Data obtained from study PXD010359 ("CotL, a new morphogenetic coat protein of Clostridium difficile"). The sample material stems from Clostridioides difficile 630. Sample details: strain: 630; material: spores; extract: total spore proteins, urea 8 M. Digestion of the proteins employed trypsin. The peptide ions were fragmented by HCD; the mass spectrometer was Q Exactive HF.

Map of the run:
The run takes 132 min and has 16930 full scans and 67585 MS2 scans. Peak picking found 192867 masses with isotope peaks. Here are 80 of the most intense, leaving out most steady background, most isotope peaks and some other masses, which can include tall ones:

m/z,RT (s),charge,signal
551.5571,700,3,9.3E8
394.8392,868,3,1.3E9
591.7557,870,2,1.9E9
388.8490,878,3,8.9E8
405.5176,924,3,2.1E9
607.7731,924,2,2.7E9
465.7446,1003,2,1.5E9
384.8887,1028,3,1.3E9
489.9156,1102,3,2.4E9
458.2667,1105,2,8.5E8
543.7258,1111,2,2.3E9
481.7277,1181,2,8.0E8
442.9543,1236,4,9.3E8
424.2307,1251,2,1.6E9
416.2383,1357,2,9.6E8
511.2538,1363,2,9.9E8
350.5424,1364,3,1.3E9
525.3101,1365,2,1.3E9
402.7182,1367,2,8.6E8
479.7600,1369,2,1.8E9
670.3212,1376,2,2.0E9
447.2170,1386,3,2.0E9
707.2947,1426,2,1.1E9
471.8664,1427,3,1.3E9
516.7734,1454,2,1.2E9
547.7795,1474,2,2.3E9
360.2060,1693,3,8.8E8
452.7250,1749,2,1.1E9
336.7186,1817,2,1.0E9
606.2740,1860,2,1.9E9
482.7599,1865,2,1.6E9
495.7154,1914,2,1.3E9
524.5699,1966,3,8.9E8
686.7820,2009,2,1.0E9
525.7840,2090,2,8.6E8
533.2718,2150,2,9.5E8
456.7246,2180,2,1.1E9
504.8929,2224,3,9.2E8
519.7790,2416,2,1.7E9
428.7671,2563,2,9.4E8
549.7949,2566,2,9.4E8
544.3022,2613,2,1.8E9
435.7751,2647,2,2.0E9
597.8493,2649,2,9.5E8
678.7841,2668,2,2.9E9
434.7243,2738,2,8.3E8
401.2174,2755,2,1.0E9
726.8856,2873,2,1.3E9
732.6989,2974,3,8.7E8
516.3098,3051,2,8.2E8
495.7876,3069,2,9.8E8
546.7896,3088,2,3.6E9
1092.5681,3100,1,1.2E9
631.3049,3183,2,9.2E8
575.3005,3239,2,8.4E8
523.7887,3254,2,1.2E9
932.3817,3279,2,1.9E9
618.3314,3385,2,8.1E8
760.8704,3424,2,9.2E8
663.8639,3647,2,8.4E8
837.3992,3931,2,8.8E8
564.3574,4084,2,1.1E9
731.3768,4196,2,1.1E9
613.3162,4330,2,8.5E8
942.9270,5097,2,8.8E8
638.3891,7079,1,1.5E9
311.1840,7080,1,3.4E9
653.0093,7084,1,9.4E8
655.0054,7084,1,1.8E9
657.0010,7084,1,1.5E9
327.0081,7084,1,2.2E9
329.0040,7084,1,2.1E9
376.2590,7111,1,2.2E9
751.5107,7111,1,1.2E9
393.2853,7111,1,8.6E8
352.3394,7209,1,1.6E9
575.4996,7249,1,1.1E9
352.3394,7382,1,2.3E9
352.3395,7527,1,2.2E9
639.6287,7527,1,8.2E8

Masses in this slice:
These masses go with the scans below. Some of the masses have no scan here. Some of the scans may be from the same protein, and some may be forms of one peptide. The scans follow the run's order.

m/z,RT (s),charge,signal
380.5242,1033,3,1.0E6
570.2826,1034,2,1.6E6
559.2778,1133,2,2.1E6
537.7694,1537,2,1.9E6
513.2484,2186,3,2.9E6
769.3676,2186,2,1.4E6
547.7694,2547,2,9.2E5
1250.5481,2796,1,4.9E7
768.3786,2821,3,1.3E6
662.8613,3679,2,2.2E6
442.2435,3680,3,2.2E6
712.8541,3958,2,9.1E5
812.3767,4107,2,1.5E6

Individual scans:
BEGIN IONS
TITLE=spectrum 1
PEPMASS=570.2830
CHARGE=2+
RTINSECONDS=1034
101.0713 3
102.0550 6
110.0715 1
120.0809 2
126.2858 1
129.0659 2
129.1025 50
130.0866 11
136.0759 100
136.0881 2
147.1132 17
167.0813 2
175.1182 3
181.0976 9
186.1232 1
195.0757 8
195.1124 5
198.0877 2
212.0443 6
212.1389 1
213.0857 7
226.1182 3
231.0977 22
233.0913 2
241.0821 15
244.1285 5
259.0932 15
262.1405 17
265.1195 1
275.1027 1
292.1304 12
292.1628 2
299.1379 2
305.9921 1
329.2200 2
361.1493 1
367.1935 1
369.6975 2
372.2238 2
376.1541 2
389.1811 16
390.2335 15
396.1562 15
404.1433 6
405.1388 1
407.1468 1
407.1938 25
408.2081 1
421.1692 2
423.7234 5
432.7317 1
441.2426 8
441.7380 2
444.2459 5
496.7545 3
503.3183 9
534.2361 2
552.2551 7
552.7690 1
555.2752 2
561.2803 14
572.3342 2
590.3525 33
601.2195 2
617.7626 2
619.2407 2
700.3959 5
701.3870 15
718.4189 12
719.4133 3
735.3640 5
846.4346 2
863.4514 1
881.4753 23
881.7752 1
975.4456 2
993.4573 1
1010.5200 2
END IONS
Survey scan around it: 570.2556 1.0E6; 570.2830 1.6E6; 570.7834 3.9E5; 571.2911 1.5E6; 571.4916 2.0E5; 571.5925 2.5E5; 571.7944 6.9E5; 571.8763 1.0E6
Proposed peptide: EEYQSLKDK
Certainty: very strong
From: Formate dehydrogenase-H (Selenocysteine) (fdhF, Q180G2)
Peak identities: 136.0759 [Y immonium]; 129.1025 [y1-H2O]; 590.3525 [y5]; 881.4753 [y7]; 231.0977 [a2]; 262.1405 [y2]; 147.1132 [y1]; 390.2335 [y3]; 701.3870 [y6-NH3]; 241.0821 [b2-H2O]; 259.0932 [b2]; 561.2803 [p-H2O²⁺]; 718.4189 [y6]; 292.1304 [internal-YQ]; 130.0866 [y1-NH3]; 503.3183 [y4]; 441.2426 [y7²⁺]; 404.1433 [b3-H2O]; 102.0550 [a1]; 444.2459 [internal-SLKD]; 244.1285 [y2-H2O]; 700.3959 [y6-H2O]; 101.0713 [Q immonium]; 496.7545 [y8-H2O²⁺]; 975.4456 [b8-H2O]; 329.2200 [internal-SLK]; 372.2238 [y3-H2O]; 619.2407 [b5-H2O]; 1010.5200 [y8]; 993.4573 [b8]; 432.7317 [y7-NH3²⁺]

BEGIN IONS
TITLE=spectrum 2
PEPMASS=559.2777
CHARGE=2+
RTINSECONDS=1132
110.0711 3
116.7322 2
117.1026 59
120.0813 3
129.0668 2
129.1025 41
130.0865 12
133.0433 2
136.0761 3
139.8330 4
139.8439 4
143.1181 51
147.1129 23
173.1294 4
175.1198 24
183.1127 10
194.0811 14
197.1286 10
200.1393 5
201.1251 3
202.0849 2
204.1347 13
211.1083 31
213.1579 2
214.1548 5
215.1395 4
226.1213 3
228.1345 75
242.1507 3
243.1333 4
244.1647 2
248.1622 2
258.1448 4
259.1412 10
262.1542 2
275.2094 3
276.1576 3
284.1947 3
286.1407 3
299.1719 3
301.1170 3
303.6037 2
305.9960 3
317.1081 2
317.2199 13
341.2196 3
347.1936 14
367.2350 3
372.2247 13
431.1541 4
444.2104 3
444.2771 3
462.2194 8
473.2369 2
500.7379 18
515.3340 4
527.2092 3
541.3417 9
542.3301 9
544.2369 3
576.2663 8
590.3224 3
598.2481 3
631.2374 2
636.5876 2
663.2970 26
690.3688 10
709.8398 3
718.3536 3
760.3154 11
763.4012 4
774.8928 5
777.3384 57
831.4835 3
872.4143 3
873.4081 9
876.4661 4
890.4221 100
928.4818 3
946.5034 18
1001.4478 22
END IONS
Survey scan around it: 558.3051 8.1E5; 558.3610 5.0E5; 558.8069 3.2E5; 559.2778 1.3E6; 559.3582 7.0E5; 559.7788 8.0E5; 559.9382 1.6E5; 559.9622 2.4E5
Proposed peptide: VQINSNDAEK
Certainty: very strong
From: Formate dehydrogenase-H (Selenocysteine) (fdhF, Q180G2)
Peak identities: 890.4221 [y8]; 228.1345 [b2]; 777.3384 [y7]; 129.1025 [y1-H2O]; 211.1083 [b2-NH3]; 663.2970 [y6]; 147.1129 [y1]; 1001.4478 [y9-NH3]; 500.7379 [y9-H2O²⁺]; 347.1936 [y3]; 130.0865 [y1-NH3]; 760.3154 [y7-NH3]; 576.2663 [y5]; 462.2194 [y4]; 200.1393 [a2]; 214.1548 [internal-QI-CO]; 258.1448 [y2-H2O]; 431.1541 [internal-NSND]; 872.4143 [y8-H2O]; 301.1170 [internal-NDA]; 444.2104 [y4-H2O]; 276.1576 [y2]; 341.2196 [b3]; 242.1507 [internal-QI]; 317.1081 [internal-SND]; 202.0849 [internal-NS]

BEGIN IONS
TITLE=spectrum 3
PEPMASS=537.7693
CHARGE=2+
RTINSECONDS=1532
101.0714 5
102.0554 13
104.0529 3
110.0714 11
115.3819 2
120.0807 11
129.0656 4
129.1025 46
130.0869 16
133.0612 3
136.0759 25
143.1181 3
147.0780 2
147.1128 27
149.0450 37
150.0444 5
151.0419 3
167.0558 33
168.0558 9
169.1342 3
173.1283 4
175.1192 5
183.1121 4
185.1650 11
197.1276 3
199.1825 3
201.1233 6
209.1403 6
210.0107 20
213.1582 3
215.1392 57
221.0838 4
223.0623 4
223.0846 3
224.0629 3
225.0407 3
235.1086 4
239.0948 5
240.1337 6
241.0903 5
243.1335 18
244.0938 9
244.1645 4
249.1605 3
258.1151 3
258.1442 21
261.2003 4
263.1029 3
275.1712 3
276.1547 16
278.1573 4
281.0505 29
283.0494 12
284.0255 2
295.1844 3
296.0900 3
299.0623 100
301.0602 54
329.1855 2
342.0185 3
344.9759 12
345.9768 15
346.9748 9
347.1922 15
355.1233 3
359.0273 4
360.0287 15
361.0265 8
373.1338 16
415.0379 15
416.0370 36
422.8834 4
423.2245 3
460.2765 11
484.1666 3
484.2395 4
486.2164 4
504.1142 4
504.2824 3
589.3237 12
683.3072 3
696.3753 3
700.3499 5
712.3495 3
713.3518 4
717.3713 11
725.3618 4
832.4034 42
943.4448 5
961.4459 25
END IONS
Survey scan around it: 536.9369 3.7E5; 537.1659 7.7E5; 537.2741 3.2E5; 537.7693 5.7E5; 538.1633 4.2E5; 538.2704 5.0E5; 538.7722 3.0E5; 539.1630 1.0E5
Proposed peptide: LEDQELAEK
Certainty: very strong
From: Formate dehydrogenase-H (Selenocysteine) (fdhF, Q180G2)
Peak identities: 215.1392 [a2]; 129.1025 [y1-H2O]; 832.4034 [y7]; 147.1128 [y1]; 961.4459 [y8]; 258.1442 [y2-H2O]; 243.1335 [b2]; 276.1547 [y2]; 130.0869 [y1-NH3]; 373.1338 [internal-EDQ]; 347.1922 [y3]; 102.0554 [E immonium]; 589.3237 [y5]; 460.2765 [y4]; 717.3713 [y6]; 700.3499 [y6-NH3]; 101.0714 [Q immonium]; 486.2164 [b4]; 355.1233 [internal-EDQ-H2O]; 329.1855 [y3-H2O]

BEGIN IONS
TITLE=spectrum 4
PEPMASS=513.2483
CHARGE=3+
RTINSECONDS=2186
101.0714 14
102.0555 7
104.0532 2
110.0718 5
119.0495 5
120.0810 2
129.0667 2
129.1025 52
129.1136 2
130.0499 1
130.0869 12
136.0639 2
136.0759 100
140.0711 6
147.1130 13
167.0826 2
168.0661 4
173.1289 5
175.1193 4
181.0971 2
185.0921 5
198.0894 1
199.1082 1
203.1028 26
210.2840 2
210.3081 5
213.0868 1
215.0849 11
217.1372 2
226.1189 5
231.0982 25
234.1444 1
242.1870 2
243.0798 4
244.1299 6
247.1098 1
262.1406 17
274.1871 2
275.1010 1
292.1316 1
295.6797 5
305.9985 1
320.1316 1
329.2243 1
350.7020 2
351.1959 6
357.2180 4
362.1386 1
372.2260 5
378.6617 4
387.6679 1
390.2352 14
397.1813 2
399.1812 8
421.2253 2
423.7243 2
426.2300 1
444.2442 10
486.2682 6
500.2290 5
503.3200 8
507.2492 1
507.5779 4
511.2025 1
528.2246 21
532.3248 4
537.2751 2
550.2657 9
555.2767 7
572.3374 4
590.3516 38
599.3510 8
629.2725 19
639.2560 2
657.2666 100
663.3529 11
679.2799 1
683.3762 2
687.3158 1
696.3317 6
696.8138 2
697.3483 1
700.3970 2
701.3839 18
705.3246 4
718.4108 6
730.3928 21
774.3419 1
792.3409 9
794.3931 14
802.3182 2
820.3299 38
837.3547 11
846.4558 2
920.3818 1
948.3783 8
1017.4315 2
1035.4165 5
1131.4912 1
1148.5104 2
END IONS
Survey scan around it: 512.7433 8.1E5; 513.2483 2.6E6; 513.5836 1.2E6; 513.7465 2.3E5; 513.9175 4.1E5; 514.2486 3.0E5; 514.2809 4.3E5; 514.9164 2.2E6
Against scan 1, the neutral mass is about 398.17 Da heavier. The peaks in common include that scan's y1, y2, y3, y4, y5 and y6. Shifted by that mass: scan 1's b2 to 657.2666 (b5 here).
Proposed peptide: C[+39.9949]VREEYQSLKDK
Certainty: moderate
From: Formate dehydrogenase-H (Selenocysteine) (fdhF, Q180G2), if the peptide is right
Peak identities: 136.0759 [Y immonium]; 657.2666 [b5]; 129.1025 [y1-H2O]; 820.3299 [b6]; 590.3516 [y5]; 528.2246 [b4]; 629.2725 [a5]; 701.3839 [y6-NH3]; 262.1406 [y2]; 390.2352 [y3]; 101.0714 [Q immonium]; 147.1130 [y1]; 130.0869 [y1-NH3]; 215.0849 [a2]; 444.2442 [internal-SLKD]; 792.3409 [a6]; 503.3200 [y4]; 399.1812 [b3]; 102.0555 [E immonium]; 351.1959 [y6-NH3²⁺]; 244.1299 [y2-H2O]; 718.4108 [y6]; 295.6797 [y5²⁺]; 500.2290 [a4]; 1035.4165 [b8]; 372.2260 [y3-H2O]; 572.3374 [y5-H2O]; 507.5779 [p-NH3³⁺]; 243.0798 [b2]; 700.3970 [y6-H2O]; 639.2560 [b5-H2O]; 242.1870 [internal-LK]; 1148.5104 [b9]; 802.3182 [b6-H2O]; 129.1136 [R immonium]; 350.7020 [y6-H2O²⁺]; 687.3158 [b11-H2O²⁺]; 320.1316 [b5-H2O²⁺]; 292.1316 [internal-YQ]; 507.2492 [p-H2O³⁺]; 511.2025 [b4-NH3]

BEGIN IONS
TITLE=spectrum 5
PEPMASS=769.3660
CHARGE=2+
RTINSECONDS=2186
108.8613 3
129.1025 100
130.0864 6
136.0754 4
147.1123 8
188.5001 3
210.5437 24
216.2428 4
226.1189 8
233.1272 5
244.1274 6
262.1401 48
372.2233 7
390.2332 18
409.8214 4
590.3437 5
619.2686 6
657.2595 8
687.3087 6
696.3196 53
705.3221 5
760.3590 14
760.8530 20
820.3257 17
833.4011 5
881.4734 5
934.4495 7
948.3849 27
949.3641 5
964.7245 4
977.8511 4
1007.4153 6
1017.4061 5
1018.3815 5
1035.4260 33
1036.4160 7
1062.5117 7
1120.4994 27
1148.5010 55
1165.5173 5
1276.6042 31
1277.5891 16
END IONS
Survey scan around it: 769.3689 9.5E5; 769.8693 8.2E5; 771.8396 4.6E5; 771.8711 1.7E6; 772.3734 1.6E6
Compared with scan 1, this peptide measures about 398.17 Da heavier. Shared peaks include scan 1's y1, y2, y3, y5 and y7. Moved by the same mass: scan 1's b2 to 657.2595 (b5 here).
Proposed peptide: C[+39.9949]VREEYQSLKDK
Certainty: moderate
From: Formate dehydrogenase-H (Selenocysteine) (fdhF, Q180G2), if the peptide is right
Peak identities: 129.1025 [y1-H2O]; 1148.5010 [b9]; 696.3196 [b11²⁺]; 262.1401 [y2]; 1035.4260 [b8]; 1276.6042 [b10]; 948.3849 [b7]; 1120.4994 [a9]; 760.8530 [p-NH3²⁺]; 390.2332 [y3]; 820.3257 [b6]; 760.3590 [p-H2O²⁺]; 147.1123 [y1]; 657.2595 [b5]; 372.2233 [y3-H2O]; 130.0864 [y1-NH3]; 687.3087 [b11-H2O²⁺]; 244.1274 [y2-H2O]; 1007.4153 [a8]; 1018.3815 [b8-NH3]; 1017.4061 [b8-H2O]; 590.3437 [y5]; 881.4734 [y7]; 136.0754 [Y immonium]

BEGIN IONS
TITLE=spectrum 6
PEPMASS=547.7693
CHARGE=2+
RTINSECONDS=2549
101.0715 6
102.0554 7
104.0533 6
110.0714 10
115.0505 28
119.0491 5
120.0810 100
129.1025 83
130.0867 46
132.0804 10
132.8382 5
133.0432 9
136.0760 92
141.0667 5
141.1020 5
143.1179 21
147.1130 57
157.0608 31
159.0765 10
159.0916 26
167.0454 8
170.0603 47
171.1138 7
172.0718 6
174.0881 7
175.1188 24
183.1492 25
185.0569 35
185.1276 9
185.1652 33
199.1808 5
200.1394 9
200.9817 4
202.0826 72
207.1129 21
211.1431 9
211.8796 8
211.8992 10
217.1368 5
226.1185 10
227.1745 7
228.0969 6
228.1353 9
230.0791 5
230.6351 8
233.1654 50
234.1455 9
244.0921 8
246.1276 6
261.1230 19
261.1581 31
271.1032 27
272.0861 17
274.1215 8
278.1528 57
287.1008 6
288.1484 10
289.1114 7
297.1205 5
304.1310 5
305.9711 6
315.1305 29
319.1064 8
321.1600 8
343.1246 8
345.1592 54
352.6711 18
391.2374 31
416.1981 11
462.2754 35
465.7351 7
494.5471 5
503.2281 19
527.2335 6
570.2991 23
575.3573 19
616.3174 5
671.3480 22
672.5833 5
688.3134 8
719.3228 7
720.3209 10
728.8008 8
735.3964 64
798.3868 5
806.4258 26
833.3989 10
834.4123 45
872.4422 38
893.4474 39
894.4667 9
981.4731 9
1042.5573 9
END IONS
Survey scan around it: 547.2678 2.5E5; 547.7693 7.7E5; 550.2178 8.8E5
Proposed peptide: SNSAC[+57.0215]IAIMK
Certainty: very strong
From: Replication-associated recombination protein a rara (CD630_12760, Q18BE0)
Peak identities: 129.1025 [y1-H2O]; 202.0826 [b2]; 735.3964 [y6]; 278.1528 [y2]; 147.1130 [y1]; 345.1592 [internal-AC[+57.0215]I]; 130.0867 [y1-NH3]; 893.4474 [y8]; 462.2754 [y4]; 185.0569 [b2-NH3]; 391.2374 [y3]; 271.1032 [b3-H2O]; 806.4258 [y7]; 261.1230 [a3]; 575.3573 [y5]; 272.0861 [b3-NH3]; 416.1981 [internal-AC[+57.0215]IA]; 133.0432 [C(cam) immonium]; 319.1064 [internal-SAC[+57.0215]]; 343.1246 [b4-NH3]; 174.0881 [a2]; 289.1114 [b3]; 104.0533 [M immonium]

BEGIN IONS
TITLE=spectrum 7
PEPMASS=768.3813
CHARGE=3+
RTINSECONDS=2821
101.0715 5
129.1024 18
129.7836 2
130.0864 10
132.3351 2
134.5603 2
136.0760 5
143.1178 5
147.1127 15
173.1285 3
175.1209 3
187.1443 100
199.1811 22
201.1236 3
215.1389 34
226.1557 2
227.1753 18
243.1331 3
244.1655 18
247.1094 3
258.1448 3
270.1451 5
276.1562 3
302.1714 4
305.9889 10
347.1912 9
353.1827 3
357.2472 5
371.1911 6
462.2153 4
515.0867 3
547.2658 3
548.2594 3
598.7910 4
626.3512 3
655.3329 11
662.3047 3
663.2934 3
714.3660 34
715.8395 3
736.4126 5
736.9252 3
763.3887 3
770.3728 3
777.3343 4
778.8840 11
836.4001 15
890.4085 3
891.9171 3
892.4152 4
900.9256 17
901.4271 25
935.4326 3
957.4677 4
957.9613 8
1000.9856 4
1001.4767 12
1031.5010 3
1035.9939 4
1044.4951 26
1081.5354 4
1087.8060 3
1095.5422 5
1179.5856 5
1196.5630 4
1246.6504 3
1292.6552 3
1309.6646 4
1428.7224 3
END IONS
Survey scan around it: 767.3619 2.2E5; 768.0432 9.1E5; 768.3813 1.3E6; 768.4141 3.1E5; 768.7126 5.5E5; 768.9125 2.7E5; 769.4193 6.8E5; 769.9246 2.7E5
Proposed peptide: TLSSLEDEPGRVQINSNDAEK picked at isotope +1
Certainty: very strong
From: Formate dehydrogenase-H (Selenocysteine) (fdhF, Q180G2)
Peak identities: 187.1443 [a2]; 215.1389 [b2]; 714.3660 [y13²⁺]; 1044.4951 [y19²⁺]; 901.4271 [y16²⁺ M+1]; 129.1024 [y1-H2O]; 900.9256 [y16²⁺]; 147.1127 [y1]; 836.4001 [y15²⁺]; 778.8840 [y14²⁺]; 130.0864 [y1-NH3]; 347.1912 [y3]; 957.9613 [y17²⁺ M+1]; 371.1911 [b4-H2O]; 101.0715 [Q immonium]; 957.4677 [y17²⁺]; 892.4152 [y16-NH3²⁺]; 302.1714 [b3]; 462.2153 [y4]; 777.3343 [y7]; 1000.9856 [y18²⁺]; 1035.9939 [y19-NH3²⁺]; 173.1285 [internal-LS-CO]; 258.1448 [y2-H2O]; 663.2934 [y6]; 891.9171 [y16-H2O²⁺]; 201.1236 [internal-LS]; 890.4085 [y8]; 243.1331 [internal-LE]; 276.1562 [y2]; 770.3728 [y14-NH3²⁺]; 763.3887 [b14²⁺]

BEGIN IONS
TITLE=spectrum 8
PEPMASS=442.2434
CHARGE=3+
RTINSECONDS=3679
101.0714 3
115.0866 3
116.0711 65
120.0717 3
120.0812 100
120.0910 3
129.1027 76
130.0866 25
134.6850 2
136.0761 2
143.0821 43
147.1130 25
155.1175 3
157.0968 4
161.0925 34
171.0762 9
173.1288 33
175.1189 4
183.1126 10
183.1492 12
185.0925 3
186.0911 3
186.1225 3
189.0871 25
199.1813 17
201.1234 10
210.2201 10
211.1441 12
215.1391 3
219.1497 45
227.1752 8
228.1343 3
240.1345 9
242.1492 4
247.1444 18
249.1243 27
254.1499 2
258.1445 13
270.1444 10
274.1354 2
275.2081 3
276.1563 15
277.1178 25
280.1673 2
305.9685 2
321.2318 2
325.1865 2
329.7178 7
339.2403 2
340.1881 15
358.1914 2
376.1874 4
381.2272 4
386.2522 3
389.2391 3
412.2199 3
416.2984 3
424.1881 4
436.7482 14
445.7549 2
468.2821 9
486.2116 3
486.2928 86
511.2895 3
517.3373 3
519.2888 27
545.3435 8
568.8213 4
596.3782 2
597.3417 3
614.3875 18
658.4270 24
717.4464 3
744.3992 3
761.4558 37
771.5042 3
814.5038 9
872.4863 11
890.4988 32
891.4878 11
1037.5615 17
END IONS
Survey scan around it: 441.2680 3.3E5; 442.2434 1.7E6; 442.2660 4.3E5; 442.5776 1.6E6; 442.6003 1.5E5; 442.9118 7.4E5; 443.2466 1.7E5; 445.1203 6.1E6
Proposed peptide: STVFEFKPLEK
Certainty: very strong
From: Replication-associated recombination protein a rara (CD630_12760, Q18BE0)
Peak identities: 120.0812 [F immonium]; 486.2928 [y4]; 129.1027 [y1-H2O]; 219.1497 [internal-VF-CO]; 761.4558 [y6]; 161.0925 [a2]; 173.1288 [internal-TV-CO]; 890.4988 [y7]; 519.2888 [y8²⁺]; 249.1243 [internal-FE-CO]; 147.1130 [y1]; 277.1178 [internal-FE]; 130.0866 [y1-NH3]; 189.0871 [b2]; 247.1444 [internal-VF]; 614.3875 [y5]; 1037.5615 [y8]; 340.1881 [internal-PLE]; 276.1563 [y2]; 436.7482 [y7-H2O²⁺]; 258.1445 [y2-H2O]; 211.1441 [internal-PL]; 183.1492 [internal-PL-CO]; 872.4863 [y7-H2O]; 270.1444 [b3-H2O]; 201.1234 [internal-TV]; 183.1126 [internal-TV-H2O]; 171.0762 [b2-H2O]; 468.2821 [y4-H2O]; 376.1874 [internal-VFE]; 568.8213 [y9²⁺]; 381.2272 [y6²⁺]; 424.1881 [internal-FEF]; 389.2391 [y3]; 596.3782 [y5-H2O]; 339.2403 [internal-KPL]; 445.7549 [y7²⁺]

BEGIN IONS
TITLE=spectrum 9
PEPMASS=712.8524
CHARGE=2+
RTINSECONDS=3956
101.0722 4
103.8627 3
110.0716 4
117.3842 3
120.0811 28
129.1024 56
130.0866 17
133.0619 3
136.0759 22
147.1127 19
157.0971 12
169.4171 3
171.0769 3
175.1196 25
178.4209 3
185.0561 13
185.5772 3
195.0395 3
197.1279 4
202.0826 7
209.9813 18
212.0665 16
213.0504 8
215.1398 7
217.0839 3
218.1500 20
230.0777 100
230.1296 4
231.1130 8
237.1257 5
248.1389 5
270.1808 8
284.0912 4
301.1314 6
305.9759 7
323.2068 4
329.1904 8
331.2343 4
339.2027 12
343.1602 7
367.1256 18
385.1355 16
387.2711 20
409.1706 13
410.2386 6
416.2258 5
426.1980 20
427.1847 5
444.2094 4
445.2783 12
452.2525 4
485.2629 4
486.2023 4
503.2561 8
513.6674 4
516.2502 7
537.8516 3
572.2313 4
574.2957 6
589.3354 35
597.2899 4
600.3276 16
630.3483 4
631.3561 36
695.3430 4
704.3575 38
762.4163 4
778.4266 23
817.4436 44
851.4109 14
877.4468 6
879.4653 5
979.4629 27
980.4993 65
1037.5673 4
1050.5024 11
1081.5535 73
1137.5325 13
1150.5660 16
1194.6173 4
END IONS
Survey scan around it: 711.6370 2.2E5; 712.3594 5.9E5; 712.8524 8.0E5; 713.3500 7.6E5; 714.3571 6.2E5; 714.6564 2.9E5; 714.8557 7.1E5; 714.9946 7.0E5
Proposed peptide: DNITYIDSDVIR picked at isotope +1
Certainty: strong
From: Replication-associated recombination protein a rara (CD630_12760, Q18BE0)
Peak identities: 230.0777 [b2]; 1081.5535 [y9]; 980.4993 [y8]; 817.4436 [y7]; 704.3575 [y6]; 589.3354 [y5]; 175.1196 [y1]; 136.0759 [Y immonium]; 426.1980 [b4-H2O]; 387.2711 [y3]; 212.0665 [b2-H2O]; 213.0504 [b2-NH3]; 343.1602 [b3]; 202.0826 [a2]; 215.1398 [internal-IT]; 427.1847 [b4-NH3]; 444.2094 [b4]; 197.1279 [internal-IT-H2O]

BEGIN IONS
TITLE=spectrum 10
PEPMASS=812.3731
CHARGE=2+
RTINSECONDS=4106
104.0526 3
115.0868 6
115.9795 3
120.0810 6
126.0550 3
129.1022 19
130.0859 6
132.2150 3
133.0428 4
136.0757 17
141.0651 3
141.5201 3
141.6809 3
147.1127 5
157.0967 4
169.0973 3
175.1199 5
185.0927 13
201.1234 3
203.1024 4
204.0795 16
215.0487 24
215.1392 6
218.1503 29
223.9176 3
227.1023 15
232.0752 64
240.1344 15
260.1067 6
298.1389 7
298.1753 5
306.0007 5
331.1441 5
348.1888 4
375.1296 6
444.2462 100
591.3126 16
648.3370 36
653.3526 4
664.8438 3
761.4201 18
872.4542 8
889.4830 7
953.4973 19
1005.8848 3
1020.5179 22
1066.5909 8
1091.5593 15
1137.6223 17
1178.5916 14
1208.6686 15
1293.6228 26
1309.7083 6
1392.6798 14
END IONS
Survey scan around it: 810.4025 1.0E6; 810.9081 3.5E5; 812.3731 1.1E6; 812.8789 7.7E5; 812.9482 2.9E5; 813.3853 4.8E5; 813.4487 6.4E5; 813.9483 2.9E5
Proposed peptide: AC[+57.0215]VDSAMQLGFPEAK
Certainty: strong
From: Replication-associated recombination protein a rara (CD630_12760, Q18BE0)
Peak identities: 444.2462 [y4]; 232.0752 [b2]; 648.3370 [y6]; 218.1503 [y2]; 1293.6228 [y12]; 1020.5179 [y9]; 129.1022 [y1-H2O]; 761.4201 [y7]; 204.0795 [a2]; 591.3126 [y5]; 1091.5593 [y10]; 227.1023 [internal-PE]; 1178.5916 [y11]; 1392.6798 [y13]; 872.4542 [y8-NH3]; 298.1389 [internal-PEA]; 889.4830 [y8]; 120.0810 [F immonium]; 260.1067 [internal-C[+57.0215]V]; 130.0859 [y1-NH3]; 147.1127 [y1]; 331.1441 [b3]; 133.0428 [C(cam) immonium]; 201.1234 [y2-NH3]; 104.0526 [M immonium]

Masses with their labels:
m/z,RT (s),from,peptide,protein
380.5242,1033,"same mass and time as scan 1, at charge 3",EEYQSLKDK,fdhF
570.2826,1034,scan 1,EEYQSLKDK,fdhF
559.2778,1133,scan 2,VQINSNDAEK,fdhF
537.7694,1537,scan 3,LEDQELAEK,fdhF
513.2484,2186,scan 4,C[+39.9949]VREEYQSLKDK (uncertain),"fdhF, if the peptide is right"
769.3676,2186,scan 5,C[+39.9949]VREEYQSLKDK (uncertain),"fdhF, if the peptide is right"
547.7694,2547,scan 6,SNSAC[+57.0215]IAIMK,Replication-associated recombination protein a rara (Q18BE0)
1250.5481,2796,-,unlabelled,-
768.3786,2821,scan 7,TLSSLEDEPGRVQINSNDAEK picked at isotope +1,fdhF
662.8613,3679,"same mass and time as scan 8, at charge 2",STVFEFKPLEK,Replication-associated recombination protein a rara (Q18BE0)
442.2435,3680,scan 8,STVFEFKPLEK,Replication-associated recombination protein a rara (Q18BE0)
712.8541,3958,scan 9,DNITYIDSDVIR picked at isotope +1,Replication-associated recombination protein a rara (Q18BE0)
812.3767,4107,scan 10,AC[+57.0215]VDSAMQLGFPEAK,Replication-associated recombination protein a rara (Q18BE0)

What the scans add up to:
- Scans 1, 2, 3 and 7: 4 peptides of Formate dehydrogenase-H (Selenocysteine) (fdhF, Q180G2). These scans cover residues 597-617, 688-696 and 700-708 of its 714 residues. Scans 4 and 5 may belong here too.
- Scans 6, 8, 9 and 10: 4 peptides of Replication-associated recombination protein a rara (CD630_12760, Q18BE0). These scans cover residues 143-153, 212-223, 300-314 and 330-339 of its 421 residues.